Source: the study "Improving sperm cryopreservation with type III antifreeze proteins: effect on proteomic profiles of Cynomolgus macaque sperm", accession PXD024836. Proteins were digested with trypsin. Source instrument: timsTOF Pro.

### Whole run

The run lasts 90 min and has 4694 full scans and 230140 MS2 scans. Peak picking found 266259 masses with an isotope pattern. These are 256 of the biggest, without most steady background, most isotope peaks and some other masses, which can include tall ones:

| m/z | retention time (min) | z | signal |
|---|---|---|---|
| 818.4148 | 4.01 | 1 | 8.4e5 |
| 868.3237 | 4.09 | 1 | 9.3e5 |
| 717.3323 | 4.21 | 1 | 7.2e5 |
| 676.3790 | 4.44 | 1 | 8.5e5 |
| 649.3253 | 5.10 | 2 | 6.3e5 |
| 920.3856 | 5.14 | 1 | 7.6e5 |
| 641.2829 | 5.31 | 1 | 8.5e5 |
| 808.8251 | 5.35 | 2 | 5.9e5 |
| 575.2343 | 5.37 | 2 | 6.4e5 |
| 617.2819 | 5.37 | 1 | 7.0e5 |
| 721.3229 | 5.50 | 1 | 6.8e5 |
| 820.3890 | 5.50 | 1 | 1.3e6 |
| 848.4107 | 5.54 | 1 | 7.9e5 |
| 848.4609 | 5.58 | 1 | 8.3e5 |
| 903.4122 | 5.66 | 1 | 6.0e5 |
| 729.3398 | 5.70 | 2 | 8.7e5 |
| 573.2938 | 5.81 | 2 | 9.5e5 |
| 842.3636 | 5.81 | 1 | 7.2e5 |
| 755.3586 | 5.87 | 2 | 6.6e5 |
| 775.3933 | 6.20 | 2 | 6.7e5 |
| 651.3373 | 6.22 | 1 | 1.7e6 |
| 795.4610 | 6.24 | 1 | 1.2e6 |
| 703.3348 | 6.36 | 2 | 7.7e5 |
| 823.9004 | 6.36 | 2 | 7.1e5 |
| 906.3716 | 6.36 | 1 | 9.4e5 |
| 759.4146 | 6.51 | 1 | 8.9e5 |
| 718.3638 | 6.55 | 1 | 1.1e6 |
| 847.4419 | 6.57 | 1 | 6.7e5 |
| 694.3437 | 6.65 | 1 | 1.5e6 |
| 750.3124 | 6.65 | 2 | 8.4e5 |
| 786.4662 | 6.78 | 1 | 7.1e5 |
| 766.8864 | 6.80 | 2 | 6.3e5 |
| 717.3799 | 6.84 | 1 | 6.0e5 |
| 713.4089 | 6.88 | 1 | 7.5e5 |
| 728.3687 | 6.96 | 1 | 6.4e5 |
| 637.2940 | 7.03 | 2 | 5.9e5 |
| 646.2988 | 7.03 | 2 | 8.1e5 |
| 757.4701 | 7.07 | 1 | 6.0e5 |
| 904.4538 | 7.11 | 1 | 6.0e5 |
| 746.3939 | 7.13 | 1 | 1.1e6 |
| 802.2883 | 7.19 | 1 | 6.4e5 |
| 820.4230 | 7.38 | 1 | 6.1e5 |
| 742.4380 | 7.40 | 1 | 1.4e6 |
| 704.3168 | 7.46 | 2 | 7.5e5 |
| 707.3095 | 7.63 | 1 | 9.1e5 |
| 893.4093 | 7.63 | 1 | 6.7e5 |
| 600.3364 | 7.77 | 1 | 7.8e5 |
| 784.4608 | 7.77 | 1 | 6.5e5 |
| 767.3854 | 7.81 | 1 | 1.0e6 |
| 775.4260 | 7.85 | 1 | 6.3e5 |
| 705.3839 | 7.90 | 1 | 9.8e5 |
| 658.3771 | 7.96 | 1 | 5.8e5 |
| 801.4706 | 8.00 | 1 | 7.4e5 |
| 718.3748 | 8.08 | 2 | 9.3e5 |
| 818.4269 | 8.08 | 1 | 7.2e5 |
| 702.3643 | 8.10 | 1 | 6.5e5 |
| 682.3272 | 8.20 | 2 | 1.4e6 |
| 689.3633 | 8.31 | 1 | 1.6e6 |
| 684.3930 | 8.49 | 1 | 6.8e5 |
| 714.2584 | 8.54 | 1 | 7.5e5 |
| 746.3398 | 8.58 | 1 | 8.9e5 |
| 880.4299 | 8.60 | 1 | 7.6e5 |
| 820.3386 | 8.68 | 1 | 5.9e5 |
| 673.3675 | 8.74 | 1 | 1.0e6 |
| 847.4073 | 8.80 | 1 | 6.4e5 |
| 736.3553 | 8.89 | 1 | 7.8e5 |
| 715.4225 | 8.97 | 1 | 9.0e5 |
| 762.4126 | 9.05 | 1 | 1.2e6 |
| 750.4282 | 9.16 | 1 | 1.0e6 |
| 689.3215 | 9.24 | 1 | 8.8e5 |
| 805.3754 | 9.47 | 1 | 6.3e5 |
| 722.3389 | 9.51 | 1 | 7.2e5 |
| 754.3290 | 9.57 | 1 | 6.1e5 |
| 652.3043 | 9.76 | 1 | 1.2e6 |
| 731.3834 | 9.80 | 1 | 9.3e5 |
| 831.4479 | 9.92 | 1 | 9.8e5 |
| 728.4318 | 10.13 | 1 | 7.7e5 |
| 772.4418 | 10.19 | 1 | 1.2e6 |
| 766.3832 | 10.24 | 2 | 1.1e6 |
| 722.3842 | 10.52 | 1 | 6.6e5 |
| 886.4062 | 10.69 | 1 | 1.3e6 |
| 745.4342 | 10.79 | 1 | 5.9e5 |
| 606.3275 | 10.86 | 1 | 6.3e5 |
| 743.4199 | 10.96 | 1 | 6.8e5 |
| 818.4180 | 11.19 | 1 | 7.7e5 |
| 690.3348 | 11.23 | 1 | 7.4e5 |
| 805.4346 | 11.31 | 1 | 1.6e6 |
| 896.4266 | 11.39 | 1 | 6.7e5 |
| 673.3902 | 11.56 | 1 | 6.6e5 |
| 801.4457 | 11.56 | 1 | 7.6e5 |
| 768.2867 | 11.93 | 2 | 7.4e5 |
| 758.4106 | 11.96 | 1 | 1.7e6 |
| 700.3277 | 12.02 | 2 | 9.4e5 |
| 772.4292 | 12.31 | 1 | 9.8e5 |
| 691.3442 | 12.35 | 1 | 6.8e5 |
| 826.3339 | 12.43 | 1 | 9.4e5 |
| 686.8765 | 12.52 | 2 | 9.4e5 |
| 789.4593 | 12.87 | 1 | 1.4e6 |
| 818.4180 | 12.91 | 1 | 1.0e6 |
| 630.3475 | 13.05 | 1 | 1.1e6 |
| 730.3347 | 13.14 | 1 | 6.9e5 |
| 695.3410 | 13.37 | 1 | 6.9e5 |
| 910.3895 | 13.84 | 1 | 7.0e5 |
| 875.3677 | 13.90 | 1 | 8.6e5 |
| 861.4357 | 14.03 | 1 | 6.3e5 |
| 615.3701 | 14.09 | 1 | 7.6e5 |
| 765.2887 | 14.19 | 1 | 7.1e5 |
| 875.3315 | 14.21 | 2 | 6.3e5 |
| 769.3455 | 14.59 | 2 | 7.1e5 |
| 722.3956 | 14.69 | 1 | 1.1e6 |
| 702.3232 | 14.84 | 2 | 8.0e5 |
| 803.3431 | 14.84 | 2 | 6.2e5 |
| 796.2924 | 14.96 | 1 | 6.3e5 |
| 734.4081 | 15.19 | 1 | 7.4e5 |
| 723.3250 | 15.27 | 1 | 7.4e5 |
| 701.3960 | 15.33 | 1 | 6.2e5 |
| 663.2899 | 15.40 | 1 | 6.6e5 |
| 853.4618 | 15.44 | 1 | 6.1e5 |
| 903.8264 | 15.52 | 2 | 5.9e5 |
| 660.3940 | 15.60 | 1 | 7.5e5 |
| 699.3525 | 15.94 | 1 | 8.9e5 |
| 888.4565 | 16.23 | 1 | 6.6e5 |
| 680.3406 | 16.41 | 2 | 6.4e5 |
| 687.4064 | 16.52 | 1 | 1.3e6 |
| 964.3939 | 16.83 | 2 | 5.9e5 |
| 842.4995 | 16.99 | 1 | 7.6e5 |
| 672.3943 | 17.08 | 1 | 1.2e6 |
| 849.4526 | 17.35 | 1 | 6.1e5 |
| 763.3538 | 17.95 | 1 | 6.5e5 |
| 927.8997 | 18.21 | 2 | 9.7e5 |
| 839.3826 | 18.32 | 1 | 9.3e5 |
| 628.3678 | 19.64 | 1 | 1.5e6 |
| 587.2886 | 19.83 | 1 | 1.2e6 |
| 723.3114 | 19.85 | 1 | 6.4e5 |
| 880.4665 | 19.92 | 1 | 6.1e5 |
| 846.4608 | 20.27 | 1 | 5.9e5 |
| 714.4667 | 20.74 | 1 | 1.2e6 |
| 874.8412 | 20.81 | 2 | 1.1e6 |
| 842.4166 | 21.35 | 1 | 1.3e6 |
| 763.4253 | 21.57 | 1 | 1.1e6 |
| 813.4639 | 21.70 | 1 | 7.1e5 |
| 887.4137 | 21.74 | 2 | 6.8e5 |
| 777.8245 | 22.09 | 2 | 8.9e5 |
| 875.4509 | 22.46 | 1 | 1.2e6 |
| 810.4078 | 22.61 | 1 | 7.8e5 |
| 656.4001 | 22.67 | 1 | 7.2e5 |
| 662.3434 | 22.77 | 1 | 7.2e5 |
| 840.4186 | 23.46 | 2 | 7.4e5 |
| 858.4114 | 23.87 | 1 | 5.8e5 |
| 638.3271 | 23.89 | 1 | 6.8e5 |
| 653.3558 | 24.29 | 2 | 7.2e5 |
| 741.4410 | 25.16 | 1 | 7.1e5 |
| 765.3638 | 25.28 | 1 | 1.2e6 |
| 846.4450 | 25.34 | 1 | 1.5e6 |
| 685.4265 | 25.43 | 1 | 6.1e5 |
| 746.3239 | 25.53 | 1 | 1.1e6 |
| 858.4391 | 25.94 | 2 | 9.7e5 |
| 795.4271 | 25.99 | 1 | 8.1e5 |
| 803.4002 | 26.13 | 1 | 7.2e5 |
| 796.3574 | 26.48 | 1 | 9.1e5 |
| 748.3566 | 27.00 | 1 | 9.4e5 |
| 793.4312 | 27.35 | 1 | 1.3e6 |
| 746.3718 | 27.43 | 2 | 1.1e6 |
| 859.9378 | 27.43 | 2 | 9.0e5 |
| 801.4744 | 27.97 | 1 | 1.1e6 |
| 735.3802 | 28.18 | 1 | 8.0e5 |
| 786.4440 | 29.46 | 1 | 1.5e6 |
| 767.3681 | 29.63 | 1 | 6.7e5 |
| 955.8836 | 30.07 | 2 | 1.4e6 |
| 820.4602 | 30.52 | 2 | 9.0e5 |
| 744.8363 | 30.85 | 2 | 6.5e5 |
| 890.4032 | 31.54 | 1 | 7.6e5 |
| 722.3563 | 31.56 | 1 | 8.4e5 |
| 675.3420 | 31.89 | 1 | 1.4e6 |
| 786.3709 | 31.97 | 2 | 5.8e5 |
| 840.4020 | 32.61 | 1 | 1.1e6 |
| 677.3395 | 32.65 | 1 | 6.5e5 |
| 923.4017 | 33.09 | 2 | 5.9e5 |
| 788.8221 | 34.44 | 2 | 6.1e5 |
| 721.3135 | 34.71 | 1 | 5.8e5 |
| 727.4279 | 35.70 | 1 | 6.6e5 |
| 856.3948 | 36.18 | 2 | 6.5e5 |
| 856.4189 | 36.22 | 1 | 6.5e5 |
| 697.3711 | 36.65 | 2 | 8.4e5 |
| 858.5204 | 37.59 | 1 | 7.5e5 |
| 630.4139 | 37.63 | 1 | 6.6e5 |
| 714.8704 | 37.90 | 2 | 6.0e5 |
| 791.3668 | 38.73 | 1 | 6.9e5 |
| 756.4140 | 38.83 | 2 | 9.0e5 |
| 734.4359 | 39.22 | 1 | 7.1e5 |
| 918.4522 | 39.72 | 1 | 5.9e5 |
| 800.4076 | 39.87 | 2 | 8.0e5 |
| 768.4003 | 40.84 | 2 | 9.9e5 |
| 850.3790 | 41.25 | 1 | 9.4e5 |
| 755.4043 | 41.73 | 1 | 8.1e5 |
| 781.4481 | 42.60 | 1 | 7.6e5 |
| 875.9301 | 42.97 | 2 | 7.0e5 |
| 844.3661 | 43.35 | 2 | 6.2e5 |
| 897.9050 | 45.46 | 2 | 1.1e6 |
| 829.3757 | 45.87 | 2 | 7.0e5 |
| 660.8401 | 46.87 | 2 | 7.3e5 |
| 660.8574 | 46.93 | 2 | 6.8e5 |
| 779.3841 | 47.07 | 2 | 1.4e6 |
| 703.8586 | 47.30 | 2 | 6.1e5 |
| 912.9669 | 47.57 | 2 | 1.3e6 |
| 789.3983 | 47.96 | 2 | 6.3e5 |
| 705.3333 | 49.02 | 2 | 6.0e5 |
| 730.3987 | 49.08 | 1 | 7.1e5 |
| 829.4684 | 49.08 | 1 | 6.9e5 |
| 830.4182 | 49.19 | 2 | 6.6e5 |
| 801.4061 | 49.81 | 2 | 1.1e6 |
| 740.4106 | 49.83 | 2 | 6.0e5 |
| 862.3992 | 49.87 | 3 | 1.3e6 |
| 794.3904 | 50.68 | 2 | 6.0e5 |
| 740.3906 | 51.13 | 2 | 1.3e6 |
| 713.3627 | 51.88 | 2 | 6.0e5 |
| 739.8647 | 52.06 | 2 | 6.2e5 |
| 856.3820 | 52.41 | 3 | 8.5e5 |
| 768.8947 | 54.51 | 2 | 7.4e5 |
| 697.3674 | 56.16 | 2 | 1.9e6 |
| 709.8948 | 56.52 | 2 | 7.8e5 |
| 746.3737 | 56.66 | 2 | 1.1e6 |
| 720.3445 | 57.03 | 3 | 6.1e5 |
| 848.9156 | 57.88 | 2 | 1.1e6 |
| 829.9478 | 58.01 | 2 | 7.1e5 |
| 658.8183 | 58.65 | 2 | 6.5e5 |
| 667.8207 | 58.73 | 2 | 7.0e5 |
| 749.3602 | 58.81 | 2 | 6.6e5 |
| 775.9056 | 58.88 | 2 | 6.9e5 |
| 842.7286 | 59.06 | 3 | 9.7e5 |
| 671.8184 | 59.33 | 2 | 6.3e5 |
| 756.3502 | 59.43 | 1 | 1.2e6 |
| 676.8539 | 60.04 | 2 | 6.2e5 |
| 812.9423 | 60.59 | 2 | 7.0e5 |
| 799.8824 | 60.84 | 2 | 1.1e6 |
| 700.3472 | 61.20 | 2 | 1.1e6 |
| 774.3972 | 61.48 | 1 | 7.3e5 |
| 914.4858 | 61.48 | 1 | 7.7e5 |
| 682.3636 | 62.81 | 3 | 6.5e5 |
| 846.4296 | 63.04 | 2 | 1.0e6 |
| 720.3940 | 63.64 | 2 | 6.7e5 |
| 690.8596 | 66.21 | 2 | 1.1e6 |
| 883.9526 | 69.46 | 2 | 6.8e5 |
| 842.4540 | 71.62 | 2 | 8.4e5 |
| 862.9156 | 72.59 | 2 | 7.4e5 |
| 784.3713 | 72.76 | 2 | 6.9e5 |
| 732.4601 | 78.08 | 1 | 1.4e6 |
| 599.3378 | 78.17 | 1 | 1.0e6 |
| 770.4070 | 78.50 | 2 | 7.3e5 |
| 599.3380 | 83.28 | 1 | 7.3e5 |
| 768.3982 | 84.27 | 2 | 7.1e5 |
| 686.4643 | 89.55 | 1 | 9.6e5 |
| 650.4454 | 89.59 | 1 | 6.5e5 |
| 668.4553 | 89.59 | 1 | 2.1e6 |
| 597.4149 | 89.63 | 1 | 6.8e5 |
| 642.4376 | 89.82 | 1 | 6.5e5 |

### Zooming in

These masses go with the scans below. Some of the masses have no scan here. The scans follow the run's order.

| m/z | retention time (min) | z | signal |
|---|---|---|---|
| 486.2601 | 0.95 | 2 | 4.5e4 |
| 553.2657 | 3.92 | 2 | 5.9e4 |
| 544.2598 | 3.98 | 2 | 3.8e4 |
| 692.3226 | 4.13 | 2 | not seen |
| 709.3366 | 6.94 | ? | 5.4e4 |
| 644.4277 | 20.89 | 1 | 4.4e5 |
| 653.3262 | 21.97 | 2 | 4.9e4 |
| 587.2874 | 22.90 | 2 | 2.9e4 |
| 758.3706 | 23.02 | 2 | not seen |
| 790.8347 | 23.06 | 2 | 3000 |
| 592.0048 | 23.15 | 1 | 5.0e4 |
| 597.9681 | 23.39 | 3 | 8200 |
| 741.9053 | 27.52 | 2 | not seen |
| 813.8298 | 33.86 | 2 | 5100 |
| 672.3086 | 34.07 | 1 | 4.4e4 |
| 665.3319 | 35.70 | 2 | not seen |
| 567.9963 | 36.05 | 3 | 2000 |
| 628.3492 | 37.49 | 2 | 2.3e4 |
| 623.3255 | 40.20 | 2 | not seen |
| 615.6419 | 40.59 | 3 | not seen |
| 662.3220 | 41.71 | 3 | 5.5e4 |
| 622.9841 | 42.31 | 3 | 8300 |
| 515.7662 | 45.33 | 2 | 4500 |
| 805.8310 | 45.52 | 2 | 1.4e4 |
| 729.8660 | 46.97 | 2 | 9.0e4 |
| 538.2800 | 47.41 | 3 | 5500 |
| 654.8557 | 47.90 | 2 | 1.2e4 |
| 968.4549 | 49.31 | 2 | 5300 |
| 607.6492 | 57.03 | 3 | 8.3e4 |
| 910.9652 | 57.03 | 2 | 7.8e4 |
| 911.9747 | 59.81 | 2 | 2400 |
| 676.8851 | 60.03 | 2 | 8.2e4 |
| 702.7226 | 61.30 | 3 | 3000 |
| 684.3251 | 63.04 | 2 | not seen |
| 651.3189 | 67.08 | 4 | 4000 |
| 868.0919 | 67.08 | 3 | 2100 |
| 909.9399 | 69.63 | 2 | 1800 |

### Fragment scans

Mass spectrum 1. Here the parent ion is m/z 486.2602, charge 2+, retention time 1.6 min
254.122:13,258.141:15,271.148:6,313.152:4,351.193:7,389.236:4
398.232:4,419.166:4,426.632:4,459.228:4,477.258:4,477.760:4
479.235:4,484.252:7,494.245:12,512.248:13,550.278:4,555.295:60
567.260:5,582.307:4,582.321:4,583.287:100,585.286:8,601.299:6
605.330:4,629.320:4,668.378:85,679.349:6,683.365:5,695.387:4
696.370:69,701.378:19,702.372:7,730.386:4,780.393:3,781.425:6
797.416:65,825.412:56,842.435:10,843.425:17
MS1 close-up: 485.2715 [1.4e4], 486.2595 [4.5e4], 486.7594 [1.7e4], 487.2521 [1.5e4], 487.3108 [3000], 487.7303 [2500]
Candidates, best first:
1. NRPGSALEK: 99%
Fragment assignments: 583.287 b6+ | 668.378 a7+ | 696.370 b7+ | 797.416 a8+ | 555.295 a6+ | 825.412 b8+ | 701.378 y7+ | 258.141 y2-H2O+ | 512.248 b5+ | 254.122 b2-NH3+ | 494.245 b5-H2O+ | 351.193 y7++ | 679.349 b7-NH3+ | 271.148 b2+ | 683.365 y7-H2O+ | 389.236 y3+ | 477.760 parent-H2O++ 13C | 477.258 parent-H2O++

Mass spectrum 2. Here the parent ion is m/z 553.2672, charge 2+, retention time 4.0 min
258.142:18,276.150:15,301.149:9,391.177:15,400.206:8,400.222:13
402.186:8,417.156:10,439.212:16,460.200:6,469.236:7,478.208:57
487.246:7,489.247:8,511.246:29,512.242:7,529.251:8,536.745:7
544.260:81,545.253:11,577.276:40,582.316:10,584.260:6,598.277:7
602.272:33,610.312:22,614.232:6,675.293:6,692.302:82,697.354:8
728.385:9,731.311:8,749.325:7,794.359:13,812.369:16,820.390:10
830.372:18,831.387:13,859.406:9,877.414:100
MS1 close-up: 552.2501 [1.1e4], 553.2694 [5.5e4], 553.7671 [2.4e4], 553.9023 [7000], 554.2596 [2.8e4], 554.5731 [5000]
Candidates, best first:
1. EVGKDVSDEK: 99%
Fragment assignments: 877.414 y8+ | 692.302 y6+ | 544.260 parent-H2O++ | 478.208 y4+ | 577.276 y5+ | 511.246 b5-H2O+ | 610.312 b6-H2O+ | 830.372 b8+ | 258.142 a3+ | 439.212 y8++ | 812.369 b8-H2O+ | 391.177 y3+ | 276.150 y2+ | 820.390 y7+ | 417.156 int DVSD | 859.406 y8-H2O+ | 301.149 int GKD | 697.354 b7-H2O+ | 402.186 y7-NH3++ | 529.251 b5+ | 460.200 y4-H2O+

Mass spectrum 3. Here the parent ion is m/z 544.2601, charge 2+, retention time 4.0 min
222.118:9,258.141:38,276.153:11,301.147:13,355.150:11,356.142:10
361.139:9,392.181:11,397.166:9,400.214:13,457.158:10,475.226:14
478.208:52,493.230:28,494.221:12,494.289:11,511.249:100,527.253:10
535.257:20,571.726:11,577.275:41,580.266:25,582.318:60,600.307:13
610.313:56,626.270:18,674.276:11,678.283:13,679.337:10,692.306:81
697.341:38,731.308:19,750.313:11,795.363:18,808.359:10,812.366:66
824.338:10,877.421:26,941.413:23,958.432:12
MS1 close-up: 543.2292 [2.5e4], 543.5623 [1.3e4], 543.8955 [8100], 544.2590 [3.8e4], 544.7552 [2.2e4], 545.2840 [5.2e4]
Relative to scan 2, this peptide measures about 18.01 Da lighter. The peaks in common include scan 2's y2+, y4+, y5+, y6+ and y8+. Shifted by that mass: that scan's b5+ to 511.249, b8+ to 812.366.
Candidates, best first:
1. [Glu->pyro-Glu]-EVGKDVSDEK: 75%
Fragment assignments: 511.249 b5+ | 692.306 y6+ | 812.366 b8+ | 582.318 a6+ | 610.313 b6+ | 478.208 y4+ | 577.275 y5+ | 258.141 y2-H2O+ | 697.341 b7+ | 493.230 b5-H2O+ | 877.421 y8+ | 941.413 b9+ | 535.257 parent-H2O++ | 400.214 int VGKD | 301.147 int GKD | 494.221 b5-NH3+ | 276.153 y2+ | 679.337 b7-H2O+

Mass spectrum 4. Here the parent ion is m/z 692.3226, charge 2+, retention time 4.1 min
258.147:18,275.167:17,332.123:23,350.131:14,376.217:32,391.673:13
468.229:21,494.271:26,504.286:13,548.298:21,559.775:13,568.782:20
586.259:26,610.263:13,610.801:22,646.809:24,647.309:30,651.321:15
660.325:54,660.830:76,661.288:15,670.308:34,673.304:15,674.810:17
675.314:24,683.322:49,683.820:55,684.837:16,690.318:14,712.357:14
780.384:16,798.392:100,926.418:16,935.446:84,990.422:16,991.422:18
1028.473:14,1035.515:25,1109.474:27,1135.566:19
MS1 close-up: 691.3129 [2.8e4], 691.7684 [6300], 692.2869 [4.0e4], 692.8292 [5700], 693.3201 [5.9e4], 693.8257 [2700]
Candidates, best first:
1. M[Oxidation]TTVHSYTATQK: 99%
Fragment assignments: 798.392 y7+ | 935.446 y8+ | 660.830 parent-CH4SO++ 13C | 683.820 parent-NH3++ | 660.325 parent-CH4SO++ | 683.322 parent-H2O++ | 376.217 y3+ | 1109.474 b10+ | 586.259 b5+ | 332.123 b3-H2O+ | 468.229 y8++ | 548.298 y5+ | 1135.566 y10+ | 258.147 y2-NH3+ | 991.422 b9-H2O+ 13C | 275.167 y2+ | 780.384 y7-H2O+ | 990.422 b9-H2O+ | 350.131 b3+ | 559.775 y10-NH3++ | 610.263 b11-H2O++

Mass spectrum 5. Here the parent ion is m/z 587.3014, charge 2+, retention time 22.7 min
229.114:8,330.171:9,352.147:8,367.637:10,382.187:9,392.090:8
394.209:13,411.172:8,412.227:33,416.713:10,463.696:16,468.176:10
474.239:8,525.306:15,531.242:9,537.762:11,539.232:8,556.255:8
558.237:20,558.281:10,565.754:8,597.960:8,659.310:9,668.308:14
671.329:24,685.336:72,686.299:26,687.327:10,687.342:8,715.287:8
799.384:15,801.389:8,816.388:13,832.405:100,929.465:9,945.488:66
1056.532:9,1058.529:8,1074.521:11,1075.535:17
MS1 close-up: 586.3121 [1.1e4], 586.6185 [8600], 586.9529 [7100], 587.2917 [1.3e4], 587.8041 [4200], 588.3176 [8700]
Candidates, best first:
1. VELFC[Carbamidomethyl]IHQK: 99%
Fragment assignments: 832.405 y6+ | 685.336 y5+ | 945.488 y7+ | 412.227 y3+ | 525.306 y4+ | 668.308 y5-NH3+ | 537.762 y8++ | 1074.521 y8+ | 416.713 y6++ | 1056.532 y8-H2O+ | 229.114 b2+ | 539.232 int C[Carbamidomethyl]IHQ

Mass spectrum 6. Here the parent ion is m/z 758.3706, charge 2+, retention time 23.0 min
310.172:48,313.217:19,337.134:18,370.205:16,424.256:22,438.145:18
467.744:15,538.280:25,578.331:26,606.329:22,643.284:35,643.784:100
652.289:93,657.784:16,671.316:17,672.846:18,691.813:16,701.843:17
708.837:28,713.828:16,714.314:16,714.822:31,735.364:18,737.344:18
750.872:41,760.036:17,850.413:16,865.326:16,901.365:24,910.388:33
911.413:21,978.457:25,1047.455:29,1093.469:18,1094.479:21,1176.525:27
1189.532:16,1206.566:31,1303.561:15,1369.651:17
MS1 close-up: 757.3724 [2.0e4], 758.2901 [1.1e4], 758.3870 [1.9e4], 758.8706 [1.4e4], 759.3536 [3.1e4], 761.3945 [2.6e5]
Candidates, best first:
1. VLQQHENEDIYK: 99%
Fragment assignments: 643.784 y10-NH3++ | 652.289 y10++ | 310.172 y2+ | 643.284 y10-H2O++ | 910.388 y7+ | 1206.566 b10+ | 1047.455 y8+ | 708.837 y11++ | 578.331 a5+ | 538.280 y4+ | 978.457 b8+ | 606.329 b5+ | 1094.479 b9+ 13C | 313.217 a3+ | 735.364 b6+ | 1093.469 b9+ | 1369.651 b11+ | 370.205 int LQQ | 1189.532 b10-NH3+ | 1303.561 y10+

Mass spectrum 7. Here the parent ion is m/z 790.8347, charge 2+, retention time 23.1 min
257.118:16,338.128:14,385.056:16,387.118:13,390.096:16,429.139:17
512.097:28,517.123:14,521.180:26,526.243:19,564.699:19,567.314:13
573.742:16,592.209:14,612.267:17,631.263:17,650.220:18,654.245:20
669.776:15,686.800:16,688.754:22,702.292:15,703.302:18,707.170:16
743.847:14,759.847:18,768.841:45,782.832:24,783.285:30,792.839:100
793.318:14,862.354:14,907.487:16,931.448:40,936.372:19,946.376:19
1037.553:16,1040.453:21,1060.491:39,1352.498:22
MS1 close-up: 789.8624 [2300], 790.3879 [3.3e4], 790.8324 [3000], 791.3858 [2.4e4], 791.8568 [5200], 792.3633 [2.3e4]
Candidates, best first:
1. C[Carbamidomethyl]C[Carbamidomethyl]SLETKPEC[Carbamidomethyl]SPL: 25%
Fragment assignments: 931.448 y8+ | 1060.491 y9+ | 521.180 b4+ | 650.220 b5+ | 390.096 b3-H2O+ | 862.354 b7-NH3+

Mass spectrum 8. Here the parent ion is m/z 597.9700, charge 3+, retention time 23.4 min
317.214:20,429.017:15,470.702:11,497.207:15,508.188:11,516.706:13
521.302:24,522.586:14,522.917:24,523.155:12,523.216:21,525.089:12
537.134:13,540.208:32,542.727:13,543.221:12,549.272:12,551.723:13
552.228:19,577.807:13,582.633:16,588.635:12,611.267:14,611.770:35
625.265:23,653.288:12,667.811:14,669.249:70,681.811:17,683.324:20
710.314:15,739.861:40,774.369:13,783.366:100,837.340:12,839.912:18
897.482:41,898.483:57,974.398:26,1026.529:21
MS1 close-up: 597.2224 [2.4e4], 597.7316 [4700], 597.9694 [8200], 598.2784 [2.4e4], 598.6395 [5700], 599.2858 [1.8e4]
Candidates, best first:
1. LLSGGGSGHEPAHAGFIGK: 90%
Fragment assignments: 783.366 y17++ | 897.482 y9+ | 739.861 y16++ | 521.302 y5+ | 1026.529 y10+ | 317.214 y3+ | 839.912 y18++ | 774.369 y17-H2O++

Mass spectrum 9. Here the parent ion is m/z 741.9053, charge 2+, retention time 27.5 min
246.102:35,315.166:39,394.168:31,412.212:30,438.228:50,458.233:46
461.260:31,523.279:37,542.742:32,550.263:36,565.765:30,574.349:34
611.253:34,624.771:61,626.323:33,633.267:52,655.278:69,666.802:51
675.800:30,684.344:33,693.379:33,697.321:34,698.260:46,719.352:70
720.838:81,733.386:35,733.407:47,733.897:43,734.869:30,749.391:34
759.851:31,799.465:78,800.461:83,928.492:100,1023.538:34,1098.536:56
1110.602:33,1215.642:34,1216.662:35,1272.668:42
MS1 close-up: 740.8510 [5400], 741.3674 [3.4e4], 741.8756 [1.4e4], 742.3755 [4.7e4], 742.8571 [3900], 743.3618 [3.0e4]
Candidates, best first:
1. PLGSTVEPQIQSVK: 90%
Fragment assignments: 928.492 y8+ | 799.465 y7+ | 438.228 b5-H2O+ | 1272.668 y12+ | 315.166 int QSV | 733.386 parent-NH3++ | 574.349 y5+ | 1215.642 y11+ | 693.379 y13++ | 684.344 b7+ | 1110.602 y10-H2O+ | 461.260 y4+

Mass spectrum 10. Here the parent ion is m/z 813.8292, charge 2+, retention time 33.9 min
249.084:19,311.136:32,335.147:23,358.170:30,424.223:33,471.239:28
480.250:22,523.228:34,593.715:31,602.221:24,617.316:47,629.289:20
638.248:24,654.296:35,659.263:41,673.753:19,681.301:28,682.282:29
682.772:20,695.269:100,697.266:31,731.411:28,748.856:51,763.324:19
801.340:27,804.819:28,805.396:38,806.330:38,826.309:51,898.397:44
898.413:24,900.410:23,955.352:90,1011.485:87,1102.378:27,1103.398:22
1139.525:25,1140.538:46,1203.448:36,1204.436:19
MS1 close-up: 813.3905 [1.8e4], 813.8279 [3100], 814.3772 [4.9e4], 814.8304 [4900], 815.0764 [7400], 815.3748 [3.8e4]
Candidates, best first:
1. YFLTM[Oxidation]EMGSTDC[Carbamidomethyl]R: 99%
Fragment assignments: 695.269 y6+ | 955.352 y8+ | 826.309 y7+ | 1203.448 y10+ | 654.296 b5-H2O+ | 424.223 b3+ | 311.136 b2+ | 593.715 y10-NH3++ | 804.819 parent-H2O++ | 801.340 b6+ | 1102.378 y9+ | 638.248 y5+ | 602.221 y10++ | 335.147 y2+

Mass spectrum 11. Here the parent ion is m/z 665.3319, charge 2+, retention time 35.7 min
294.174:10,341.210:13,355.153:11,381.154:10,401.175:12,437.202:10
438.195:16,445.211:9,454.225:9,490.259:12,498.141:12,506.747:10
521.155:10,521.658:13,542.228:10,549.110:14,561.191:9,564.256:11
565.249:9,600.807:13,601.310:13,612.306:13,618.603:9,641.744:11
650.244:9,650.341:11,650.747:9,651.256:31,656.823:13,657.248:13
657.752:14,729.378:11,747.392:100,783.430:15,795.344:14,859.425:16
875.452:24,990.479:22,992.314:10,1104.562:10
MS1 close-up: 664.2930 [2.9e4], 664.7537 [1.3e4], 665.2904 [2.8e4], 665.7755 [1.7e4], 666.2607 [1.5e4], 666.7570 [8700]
Candidates, best first:
1. EPLDQPDFLQK: 99%
Fragment assignments: 747.392 y6+ | 875.452 y7+ | 990.479 y8+ | 795.344 b7+ | 656.823 parent-NH3++ | 601.310 y10++ 13C | 600.807 y10++ | 650.341 y5+ | 729.378 y6-H2O+ | 437.202 b4-H2O+ | 565.249 b5-H2O+ | 454.225 int PLDQ

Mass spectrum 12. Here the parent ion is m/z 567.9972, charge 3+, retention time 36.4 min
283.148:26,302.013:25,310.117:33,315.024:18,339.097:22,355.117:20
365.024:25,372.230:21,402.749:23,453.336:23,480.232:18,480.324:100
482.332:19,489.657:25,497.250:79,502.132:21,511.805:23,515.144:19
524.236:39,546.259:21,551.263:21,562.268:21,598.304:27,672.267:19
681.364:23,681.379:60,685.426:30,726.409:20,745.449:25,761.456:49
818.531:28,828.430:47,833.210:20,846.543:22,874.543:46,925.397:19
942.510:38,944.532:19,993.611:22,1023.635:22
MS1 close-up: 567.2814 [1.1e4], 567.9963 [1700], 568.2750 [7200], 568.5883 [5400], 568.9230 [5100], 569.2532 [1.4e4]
Candidates, best first:
1. RPLIPPSIFIAHQGR: 90%
Fragment assignments: 480.324 b4+ | 497.250 y4+ | 681.379 y6+ | 761.456 b7+ | 828.430 y7+ | 874.543 b8+ | 846.543 a8+ | 372.230 b7-H2O++ | 551.263 y5-NH3+ | 480.232 y4-NH3+

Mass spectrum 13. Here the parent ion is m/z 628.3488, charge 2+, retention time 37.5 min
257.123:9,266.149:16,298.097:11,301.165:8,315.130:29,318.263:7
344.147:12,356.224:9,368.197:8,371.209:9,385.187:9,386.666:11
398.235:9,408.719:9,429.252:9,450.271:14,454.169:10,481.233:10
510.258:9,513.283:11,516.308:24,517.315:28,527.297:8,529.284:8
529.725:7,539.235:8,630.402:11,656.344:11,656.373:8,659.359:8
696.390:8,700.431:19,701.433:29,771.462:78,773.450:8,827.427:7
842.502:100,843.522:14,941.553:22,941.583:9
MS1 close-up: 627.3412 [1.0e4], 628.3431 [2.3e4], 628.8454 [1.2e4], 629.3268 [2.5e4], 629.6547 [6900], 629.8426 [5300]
Candidates, best first:
1. EANVAAAIAQGIK: 90%
Fragment assignments: 842.502 y9+ | 771.462 y8+ | 315.130 b3+ | 516.308 y5+ | 700.431 y7+ | 298.097 b3-NH3+ | 941.583 y10+ | 257.123 int AQG | 539.235 b6-NH3+

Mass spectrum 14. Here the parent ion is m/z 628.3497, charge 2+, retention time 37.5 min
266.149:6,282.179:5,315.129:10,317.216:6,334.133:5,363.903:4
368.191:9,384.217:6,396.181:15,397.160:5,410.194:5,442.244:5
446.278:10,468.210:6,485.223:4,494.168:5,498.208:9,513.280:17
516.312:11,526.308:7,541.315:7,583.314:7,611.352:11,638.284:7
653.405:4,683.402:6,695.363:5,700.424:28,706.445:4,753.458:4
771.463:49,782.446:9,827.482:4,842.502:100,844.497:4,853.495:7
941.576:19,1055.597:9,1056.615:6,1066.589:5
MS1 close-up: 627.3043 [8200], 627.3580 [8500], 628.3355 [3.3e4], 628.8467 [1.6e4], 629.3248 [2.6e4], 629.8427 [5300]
Same precursor as scan 13 and at about the same time. The peaks in common include that scan's b3+, y5+, y7+, y8+, y9+ and y10+.
Candidates, best first:
1. EANVAAAIAQGIK: 99%
Fragment assignments: 842.502 y9+ | 771.463 y8+ | 700.424 y7+ | 941.576 y10+ | 396.181 b4-H2O+ | 516.312 y5+ | 315.129 b3+ | 1055.597 y11+ | 683.402 y7-NH3+ | 468.210 b5-NH3+ | 317.216 y3+

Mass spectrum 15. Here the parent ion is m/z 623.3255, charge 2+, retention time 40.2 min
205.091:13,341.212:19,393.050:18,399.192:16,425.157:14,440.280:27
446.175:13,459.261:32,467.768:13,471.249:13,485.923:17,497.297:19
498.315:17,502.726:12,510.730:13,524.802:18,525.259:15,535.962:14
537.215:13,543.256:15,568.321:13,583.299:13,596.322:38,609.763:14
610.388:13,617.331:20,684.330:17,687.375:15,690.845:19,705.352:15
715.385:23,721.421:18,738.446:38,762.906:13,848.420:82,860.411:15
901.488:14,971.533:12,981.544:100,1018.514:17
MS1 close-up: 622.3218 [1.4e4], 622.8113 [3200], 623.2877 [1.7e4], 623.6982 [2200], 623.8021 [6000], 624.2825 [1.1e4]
Candidates, best first:
1. TYGWQLGPPVK: 75%
Fragment assignments: 981.544 y9+ | 738.446 y7+ | 440.280 y4+ | 721.421 y7-NH3+ | 610.388 y6+

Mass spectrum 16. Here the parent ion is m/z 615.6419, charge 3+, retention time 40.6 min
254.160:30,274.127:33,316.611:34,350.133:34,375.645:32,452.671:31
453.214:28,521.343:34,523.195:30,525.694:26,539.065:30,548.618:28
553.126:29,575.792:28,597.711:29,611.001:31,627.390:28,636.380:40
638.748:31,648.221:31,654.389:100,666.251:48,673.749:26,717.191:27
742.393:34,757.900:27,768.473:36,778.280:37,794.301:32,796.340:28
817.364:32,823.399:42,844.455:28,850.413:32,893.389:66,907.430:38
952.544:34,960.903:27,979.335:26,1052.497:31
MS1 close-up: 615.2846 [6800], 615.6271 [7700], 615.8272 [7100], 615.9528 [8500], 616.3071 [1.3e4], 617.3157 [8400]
Candidates, best first:
1. IRPISSIGQVQSYMEH: 85%
Fragment assignments: 654.389 b6+ | 893.389 y7+ | 666.251 y5+ | 636.380 b6-H2O+ | 952.544 b9+ | 794.301 y6+

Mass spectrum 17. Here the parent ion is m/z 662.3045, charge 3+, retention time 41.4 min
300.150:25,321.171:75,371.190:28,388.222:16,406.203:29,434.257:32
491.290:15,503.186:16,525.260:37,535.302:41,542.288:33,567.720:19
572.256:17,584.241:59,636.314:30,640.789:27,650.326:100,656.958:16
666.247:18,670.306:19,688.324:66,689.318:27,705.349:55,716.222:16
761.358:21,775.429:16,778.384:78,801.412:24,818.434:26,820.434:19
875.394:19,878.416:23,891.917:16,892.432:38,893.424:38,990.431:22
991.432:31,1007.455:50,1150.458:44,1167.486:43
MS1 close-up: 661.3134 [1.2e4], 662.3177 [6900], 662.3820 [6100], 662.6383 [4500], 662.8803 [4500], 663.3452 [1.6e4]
Candidates, best first: unknown

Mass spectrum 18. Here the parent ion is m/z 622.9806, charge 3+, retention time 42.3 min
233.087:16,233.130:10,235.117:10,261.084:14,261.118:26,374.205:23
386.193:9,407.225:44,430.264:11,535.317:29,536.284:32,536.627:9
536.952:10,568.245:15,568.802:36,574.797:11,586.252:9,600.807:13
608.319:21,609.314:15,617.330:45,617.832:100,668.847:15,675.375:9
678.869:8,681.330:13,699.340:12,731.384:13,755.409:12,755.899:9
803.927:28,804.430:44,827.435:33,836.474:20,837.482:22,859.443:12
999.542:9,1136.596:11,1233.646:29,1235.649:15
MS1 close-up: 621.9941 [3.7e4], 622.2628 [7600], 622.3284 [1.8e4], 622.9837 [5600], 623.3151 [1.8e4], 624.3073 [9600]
Candidates, best first:
1. MEPYIPHYTSLKPYK: 99%
Fragment assignments: 617.330 y10++ | 407.225 y3+ | 804.430 y13++ 13C | 568.802 y9++ | 536.284 y13+++ | 535.317 y4+ | 1233.646 y10+ | 803.927 y13++ | 374.205 int PYI | 608.319 y10-H2O++ | 836.474 y7+ | 261.084 b2+ | 699.340 int PHYTSL | 755.409 y12++ | 859.443 y14-H2O++ | 430.264 int TSLK | 1136.596 y9+ | 999.542 y8+ | 586.252 int PHYTS

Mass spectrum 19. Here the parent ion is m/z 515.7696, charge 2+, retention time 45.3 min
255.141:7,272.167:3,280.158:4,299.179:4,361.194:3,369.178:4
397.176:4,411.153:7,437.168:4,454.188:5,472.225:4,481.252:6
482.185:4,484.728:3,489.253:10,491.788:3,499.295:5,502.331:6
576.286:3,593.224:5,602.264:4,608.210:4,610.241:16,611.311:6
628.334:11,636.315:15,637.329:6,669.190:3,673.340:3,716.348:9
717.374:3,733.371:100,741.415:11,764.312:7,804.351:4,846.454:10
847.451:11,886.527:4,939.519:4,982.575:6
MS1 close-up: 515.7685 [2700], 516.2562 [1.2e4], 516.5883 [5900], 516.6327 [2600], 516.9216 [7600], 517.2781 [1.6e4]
Candidates, best first:
1. SPLPFQWR: 99%
Fragment assignments: 733.371 y5+ | 636.315 y4+ | 847.451 y6+ 13C | 489.253 y3+ | 846.454 y6+ | 716.348 y5-NH3+ | 472.225 y3-NH3+ | 280.158 b3-H2O+ | 361.194 y2+

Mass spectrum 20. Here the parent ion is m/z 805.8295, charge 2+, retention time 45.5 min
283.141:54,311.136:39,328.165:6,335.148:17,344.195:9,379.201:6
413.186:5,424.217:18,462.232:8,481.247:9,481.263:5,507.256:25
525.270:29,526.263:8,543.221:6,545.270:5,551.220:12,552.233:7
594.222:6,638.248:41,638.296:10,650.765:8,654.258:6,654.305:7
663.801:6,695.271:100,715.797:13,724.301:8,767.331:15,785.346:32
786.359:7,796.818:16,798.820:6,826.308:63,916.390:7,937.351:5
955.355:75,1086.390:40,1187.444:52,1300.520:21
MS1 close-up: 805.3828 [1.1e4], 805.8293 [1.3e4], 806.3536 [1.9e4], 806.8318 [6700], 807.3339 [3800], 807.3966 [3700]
Compared with scan 10, this peptide measures about 16.00 Da lighter. Shared peaks include scan 10's b2+, b3+, y2+, y5+, y6+, y7+ and y8+. Moved by the same mass, divided by the ion's charge: scan 10's b6+ to 785.346, y9+ to 1086.390, y10+ to 1187.444, y10++ to 594.222.
Candidates, best first:
1. YFLTMEMGSTDC[Carbamidomethyl]R: 99%
Fragment assignments: 695.271 y6+ | 955.355 y8+ | 826.308 y7+ | 283.141 a2+ | 1187.444 y10+ | 638.248 y5+ | 1086.390 y9+ | 311.136 b2+ | 785.346 b6+ | 525.270 b4+ | 507.256 b4-H2O+ | 1300.520 y11+ | 424.217 b3+ | 335.148 y2+ | 796.818 parent-H2O++ | 767.331 b6-H2O+ | 551.220 y4+ | 638.296 b5-H2O+ | 724.301 y12++ | 650.765 y11++ | 916.390 b7+ | 594.222 y10++ | 937.351 y8-H2O+

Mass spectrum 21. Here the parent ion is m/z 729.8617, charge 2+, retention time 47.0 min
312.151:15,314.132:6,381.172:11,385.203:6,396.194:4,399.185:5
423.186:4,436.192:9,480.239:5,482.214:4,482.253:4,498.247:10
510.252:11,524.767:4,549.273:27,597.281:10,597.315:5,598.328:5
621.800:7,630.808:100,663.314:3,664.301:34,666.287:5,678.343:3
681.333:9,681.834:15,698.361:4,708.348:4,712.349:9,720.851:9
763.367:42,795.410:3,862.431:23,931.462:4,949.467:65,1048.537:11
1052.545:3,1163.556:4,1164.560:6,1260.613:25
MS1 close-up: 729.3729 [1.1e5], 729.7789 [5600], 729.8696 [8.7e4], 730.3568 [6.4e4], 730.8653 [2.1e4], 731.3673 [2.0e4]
Candidates, best first:
1. PTPDVSVVDLTC[Carbamidomethyl]R: 99%
Fragment assignments: 630.808 y11++ | 949.467 y8+ | 763.367 y6+ | 664.301 y5+ | 549.273 y4+ | 1260.613 y11+ | 862.431 y7+ | 312.151 int PDV | 681.834 y12++ 13C | 510.252 b5+ | 1048.537 y9+ | 597.281 b6+ | 498.247 int PDVSV | 681.333 y12++ | 436.192 y3+ | 720.851 parent-H2O++ | 621.800 y11-H2O++ | 314.132 int TPD | 597.315 int PDVSVV | 399.185 int PDVS | 482.253 a5+ | 1163.556 y10+ | 931.462 y8-H2O+ | 524.767 y9++ | 678.343 b7-H2O+ | 795.410 b8+

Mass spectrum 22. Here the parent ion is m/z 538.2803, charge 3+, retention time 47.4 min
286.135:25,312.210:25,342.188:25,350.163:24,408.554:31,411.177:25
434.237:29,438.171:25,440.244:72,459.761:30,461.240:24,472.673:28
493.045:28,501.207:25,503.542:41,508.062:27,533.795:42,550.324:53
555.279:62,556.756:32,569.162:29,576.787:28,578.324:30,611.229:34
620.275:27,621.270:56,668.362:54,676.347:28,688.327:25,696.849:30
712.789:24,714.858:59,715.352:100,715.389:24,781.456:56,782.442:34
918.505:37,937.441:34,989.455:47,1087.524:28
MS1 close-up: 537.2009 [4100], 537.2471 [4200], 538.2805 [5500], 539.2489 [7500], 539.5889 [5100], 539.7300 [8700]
Candidates, best first:
1. ALAEYFHILDVHGK: 90%
Fragment assignments: 555.279 y5+ | 714.858 y12++ | 781.456 y7+ | 668.362 y6+ | 918.505 y8+ | 459.761 y8++

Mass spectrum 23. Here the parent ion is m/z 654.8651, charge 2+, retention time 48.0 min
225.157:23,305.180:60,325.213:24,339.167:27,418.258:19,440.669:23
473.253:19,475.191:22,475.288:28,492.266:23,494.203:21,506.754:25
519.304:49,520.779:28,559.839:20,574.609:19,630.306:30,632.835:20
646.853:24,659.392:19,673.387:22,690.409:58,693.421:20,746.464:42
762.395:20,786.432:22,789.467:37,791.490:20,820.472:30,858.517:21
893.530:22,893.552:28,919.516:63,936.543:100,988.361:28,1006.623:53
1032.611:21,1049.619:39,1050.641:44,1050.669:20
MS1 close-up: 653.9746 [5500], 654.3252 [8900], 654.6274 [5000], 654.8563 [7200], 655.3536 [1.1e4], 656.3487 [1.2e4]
Candidates, best first:
1. MQIFVK[Carbamyl]TLTGK: 90%
Fragment assignments: 936.543 y8+ | 919.516 y8-NH3+ | 305.180 y3+ | 690.409 y6+ | 519.304 y5+ | 1049.619 y9+ | 789.467 y7+ | 673.387 y6-NH3+ | 1032.611 y9-NH3+ | 418.258 y4+

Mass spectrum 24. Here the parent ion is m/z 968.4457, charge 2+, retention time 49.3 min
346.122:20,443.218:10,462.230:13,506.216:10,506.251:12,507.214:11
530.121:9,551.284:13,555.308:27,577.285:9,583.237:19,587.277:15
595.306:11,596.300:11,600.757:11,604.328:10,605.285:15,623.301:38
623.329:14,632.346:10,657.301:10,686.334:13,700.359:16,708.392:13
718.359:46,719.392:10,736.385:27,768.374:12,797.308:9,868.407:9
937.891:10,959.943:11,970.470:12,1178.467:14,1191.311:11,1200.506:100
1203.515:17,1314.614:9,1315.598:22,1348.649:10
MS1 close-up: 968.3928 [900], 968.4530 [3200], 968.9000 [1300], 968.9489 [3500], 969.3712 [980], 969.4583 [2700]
Candidates, best first:
1. YSVSSVLPGC[Carbamidomethyl]AEPWNNR: 60%
Fragment assignments: 1200.506 y10+ | 623.301 b6+ | 736.385 b7+ | 605.285 b6-H2O+ | 708.392 a7+ | 686.334 y5+ | 600.757 y10++ | 595.306 a6+ | 959.943 parent-NH3++ | 657.301 y11++ | 506.216 b5-H2O+ | 868.407 y7-H2O+

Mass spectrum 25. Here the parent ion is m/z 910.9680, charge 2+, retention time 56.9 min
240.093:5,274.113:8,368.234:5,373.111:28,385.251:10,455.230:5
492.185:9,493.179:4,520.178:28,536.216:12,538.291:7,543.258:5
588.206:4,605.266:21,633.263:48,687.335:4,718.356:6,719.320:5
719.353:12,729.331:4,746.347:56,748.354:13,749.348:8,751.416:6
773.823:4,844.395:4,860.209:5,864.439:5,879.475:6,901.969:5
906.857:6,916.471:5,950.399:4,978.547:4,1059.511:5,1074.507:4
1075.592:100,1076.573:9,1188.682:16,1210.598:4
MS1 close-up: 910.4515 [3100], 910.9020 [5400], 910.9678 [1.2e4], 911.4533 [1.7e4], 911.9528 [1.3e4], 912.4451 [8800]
Candidates, best first:
1. PC[Carbamidomethyl]DFLIPVQTQHPIR: 99%
Fragment assignments: 1075.592 y9+ | 746.347 b6+ | 633.263 b5+ | 373.111 b3+ | 520.178 b4+ | 605.266 a5+ | 1188.682 y10+ | 536.216 int C[Carbamidomethyl]DFL | 385.251 y3+ | 492.185 a4+ | 538.291 y9++ | 751.416 y6+ | 879.475 y7+ | 718.356 a6+ | 901.969 parent-H2O++ | 368.234 y3-NH3+ | 978.547 y8+

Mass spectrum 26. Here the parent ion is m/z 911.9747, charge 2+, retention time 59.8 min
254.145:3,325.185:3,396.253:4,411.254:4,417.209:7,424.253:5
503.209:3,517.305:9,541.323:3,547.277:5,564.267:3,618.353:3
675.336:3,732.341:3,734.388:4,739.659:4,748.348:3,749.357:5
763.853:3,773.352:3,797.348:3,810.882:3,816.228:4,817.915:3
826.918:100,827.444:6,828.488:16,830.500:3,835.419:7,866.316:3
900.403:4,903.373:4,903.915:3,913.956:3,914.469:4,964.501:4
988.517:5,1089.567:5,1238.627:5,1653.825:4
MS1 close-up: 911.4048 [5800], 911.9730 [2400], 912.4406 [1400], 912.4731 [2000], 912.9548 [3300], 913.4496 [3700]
Candidates, best first:
1. AVPGVYFTC[Carbamidomethyl]PLTGATLR: 99%
Fragment assignments: 826.918 y15++ | 828.488 y8+ | 517.305 y5+ | 417.209 int PGVY | 424.253 b5+ | 1089.567 y10+ | 988.517 y9+ | 734.388 b7+ | 817.915 y15-H2O++ | 325.185 b4+ | 618.353 y6+

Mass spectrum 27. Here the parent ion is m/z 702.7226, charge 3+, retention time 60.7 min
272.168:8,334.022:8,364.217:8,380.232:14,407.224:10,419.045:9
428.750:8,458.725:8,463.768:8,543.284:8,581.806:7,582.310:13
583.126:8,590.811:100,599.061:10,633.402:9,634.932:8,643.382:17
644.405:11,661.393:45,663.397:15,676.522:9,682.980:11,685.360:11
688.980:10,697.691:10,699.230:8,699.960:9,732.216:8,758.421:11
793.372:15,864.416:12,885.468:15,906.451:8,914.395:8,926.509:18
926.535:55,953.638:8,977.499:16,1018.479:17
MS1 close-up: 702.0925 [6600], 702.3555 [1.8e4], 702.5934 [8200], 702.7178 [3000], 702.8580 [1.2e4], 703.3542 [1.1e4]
Candidates, best first:
1. LPHLSLPPAPPTLSDLGQPR: 90%
Fragment assignments: 590.811 y11++ | 926.535 b9+ | 661.393 b6+ | 643.382 b6-H2O+ | 885.468 y8+ | 685.360 y6+ | 633.402 a6+ | 463.768 b9++ | 272.168 y2+ | 581.806 y11-H2O++

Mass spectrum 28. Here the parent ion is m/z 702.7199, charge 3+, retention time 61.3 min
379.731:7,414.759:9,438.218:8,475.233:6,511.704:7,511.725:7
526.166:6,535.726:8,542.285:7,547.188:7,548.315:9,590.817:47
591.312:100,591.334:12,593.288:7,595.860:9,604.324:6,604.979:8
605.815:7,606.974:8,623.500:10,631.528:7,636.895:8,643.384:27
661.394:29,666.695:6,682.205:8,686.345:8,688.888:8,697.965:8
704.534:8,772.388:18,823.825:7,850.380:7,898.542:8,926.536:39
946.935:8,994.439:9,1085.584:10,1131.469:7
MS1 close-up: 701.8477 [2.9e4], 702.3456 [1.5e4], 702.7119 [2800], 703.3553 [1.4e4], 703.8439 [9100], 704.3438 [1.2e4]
Same precursor as scan 27. The peaks in common include that scan's b6+, b9+ and y11++.
Candidates, best first:
1. LPHLSLPPAPPTLSDLGQPR: 90%
Fragment assignments: 590.817 y11++ | 926.536 b9+ | 661.394 b6+ | 643.384 b6-H2O+ | 772.388 y7+ | 548.315 b5+ | 898.542 a9+ | 379.731 b7++ | 542.285 y10++

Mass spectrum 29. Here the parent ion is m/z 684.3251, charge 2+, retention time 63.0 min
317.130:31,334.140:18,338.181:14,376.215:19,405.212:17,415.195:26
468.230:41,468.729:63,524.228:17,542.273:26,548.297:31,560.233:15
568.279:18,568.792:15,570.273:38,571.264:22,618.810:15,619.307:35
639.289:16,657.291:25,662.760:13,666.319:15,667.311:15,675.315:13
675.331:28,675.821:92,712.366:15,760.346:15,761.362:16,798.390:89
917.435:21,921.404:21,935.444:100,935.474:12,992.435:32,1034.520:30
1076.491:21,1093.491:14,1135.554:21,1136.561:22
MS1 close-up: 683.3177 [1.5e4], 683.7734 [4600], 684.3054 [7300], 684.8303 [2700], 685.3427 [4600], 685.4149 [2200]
Relative to scan 4, the neutral mass is about 15.99 Da lighter. Recurring here: scan 4's y3+, y5+, y7+, y8+, y8++ and y10+. Shifted by that mass: that scan's b3+ to 334.140, b5+ to 570.273, b10+ to 1093.491.
Candidates, best first:
1. MTTVHSYTATQK: 99%
Fragment assignments: 935.444 y8+ | 675.821 parent-NH3++ | 798.390 y7+ | 468.230 y8++ | 570.273 b5+ | 992.435 b9+ | 548.297 y5+ | 1034.520 y9+ | 675.331 parent-H2O++ | 415.195 b4-H2O+ | 542.273 a5+ | 657.291 b6+ | 1136.561 y10+ 13C | 921.404 b8+ | 1135.554 y10+ | 917.435 y8-H2O+ | 376.215 y3+ | 334.140 b3+ | 568.279 y10++ | 639.289 b6-H2O+ | 618.810 y11++ | 338.181 int TVH | 1093.491 b10+

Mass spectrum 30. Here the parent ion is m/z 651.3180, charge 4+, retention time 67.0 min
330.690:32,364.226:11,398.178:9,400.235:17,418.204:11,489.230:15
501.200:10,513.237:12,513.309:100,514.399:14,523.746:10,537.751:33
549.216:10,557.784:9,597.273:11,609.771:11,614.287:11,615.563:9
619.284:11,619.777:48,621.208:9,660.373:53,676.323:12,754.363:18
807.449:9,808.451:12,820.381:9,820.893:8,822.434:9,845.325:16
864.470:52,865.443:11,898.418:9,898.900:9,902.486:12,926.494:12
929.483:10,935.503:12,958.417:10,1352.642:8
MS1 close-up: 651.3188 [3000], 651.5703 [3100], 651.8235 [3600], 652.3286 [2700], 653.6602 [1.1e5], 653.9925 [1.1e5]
Candidates, best first:
1. HDLFTPEPHYIPGYAGFFPQLR: 90%
Fragment assignments: 513.309 y4+ | 660.373 y5+ | 864.470 y7+ | 537.751 b9++ | 330.690 y5++ | 513.237 b4+ | 935.503 y8+ | 614.287 b5+ | 619.284 b10++ | 807.449 y6+ | 898.418 b16++ | 398.178 int PHY

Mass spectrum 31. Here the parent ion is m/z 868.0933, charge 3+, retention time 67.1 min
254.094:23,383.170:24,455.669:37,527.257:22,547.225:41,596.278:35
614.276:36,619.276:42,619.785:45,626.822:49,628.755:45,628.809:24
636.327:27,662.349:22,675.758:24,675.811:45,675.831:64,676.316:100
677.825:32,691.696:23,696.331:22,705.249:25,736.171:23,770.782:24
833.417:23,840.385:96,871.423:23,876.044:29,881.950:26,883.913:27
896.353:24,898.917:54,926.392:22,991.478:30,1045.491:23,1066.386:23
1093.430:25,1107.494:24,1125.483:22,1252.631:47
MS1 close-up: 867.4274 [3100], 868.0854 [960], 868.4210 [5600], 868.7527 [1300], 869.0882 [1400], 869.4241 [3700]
Candidates, best first:
1. HDLFTPEPHYIPGYAGFFPQLR: 60%
Fragment assignments: 840.385 b7+ | 675.831 b11++ | 626.822 y11++ | 1252.631 y11+ | 619.276 b10++ | 596.278 b5-H2O+ | 881.950 y15++ | 1045.491 b18++ | 833.417 y14++

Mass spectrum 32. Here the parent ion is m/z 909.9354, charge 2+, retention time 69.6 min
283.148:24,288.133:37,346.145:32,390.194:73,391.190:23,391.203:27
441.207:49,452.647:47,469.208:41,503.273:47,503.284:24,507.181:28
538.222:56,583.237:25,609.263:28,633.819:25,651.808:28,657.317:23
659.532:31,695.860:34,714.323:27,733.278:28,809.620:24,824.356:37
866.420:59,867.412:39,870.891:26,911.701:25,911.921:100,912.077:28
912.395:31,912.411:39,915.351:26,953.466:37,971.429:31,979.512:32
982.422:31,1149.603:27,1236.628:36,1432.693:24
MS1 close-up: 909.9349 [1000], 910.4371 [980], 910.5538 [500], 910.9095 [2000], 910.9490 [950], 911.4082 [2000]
Candidates, best first:
1. ASFYNSGLLDTFIGEGK: 90%
Fragment assignments: 390.194 y4+ | 866.420 y8+ | 469.208 b4+ | 288.133 b3-H2O+ | 953.466 b9+ | 1236.628 y12+ | 979.512 y9+ | 1149.603 y11+ | 583.237 b5+ | 503.284 y5+

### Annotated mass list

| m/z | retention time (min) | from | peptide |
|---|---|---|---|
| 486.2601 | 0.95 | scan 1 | NRPGSALEK |
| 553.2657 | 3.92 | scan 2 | EVGKDVSDEK |
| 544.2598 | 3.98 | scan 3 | [Glu->pyro-Glu]-EVGKDVSDEK (uncertain) |
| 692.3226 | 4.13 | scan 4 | M[Oxidation]TTVHSYTATQK |
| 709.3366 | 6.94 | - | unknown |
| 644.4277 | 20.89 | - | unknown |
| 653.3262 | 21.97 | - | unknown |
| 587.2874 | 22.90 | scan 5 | VELFC[Carbamidomethyl]IHQK |
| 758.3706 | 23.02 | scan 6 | VLQQHENEDIYK |
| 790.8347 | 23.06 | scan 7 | C[Carbamidomethyl]C[Carbamidomethyl]SLETKPEC[Carbamidomethyl]SPL (only a guess) |
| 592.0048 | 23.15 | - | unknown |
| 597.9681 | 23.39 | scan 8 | LLSGGGSGHEPAHAGFIGK |
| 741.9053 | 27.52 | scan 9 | PLGSTVEPQIQSVK |
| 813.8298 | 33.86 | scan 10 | YFLTM[Oxidation]EMGSTDC[Carbamidomethyl]R |
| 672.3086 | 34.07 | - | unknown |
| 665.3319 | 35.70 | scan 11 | EPLDQPDFLQK |
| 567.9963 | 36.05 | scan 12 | RPLIPPSIFIAHQGR |
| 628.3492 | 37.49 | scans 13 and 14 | EANVAAAIAQGIK |
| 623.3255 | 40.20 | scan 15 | TYGWQLGPPVK (uncertain) |
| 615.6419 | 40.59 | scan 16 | IRPISSIGQVQSYMEH |
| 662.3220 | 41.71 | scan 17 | unknown |
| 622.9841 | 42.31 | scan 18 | MEPYIPHYTSLKPYK |
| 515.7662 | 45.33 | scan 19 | SPLPFQWR |
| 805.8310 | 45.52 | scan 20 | YFLTMEMGSTDC[Carbamidomethyl]R |
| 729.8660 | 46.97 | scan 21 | PTPDVSVVDLTC[Carbamidomethyl]R |
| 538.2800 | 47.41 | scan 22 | ALAEYFHILDVHGK |
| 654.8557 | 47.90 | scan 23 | MQIFVK[Carbamyl]TLTGK |
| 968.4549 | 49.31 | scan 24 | YSVSSVLPGC[Carbamidomethyl]AEPWNNR (uncertain) |
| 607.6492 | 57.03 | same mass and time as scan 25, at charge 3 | PC[Carbamidomethyl]DFLIPVQTQHPIR |
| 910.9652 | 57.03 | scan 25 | PC[Carbamidomethyl]DFLIPVQTQHPIR |
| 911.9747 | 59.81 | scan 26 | AVPGVYFTC[Carbamidomethyl]PLTGATLR |
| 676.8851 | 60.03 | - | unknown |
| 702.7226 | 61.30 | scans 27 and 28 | LPHLSLPPAPPTLSDLGQPR |
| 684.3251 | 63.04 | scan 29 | MTTVHSYTATQK |
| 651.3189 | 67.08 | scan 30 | HDLFTPEPHYIPGYAGFFPQLR |
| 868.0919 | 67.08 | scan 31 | HDLFTPEPHYIPGYAGFFPQLR (uncertain) |
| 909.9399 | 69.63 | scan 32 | ASFYNSGLLDTFIGEGK |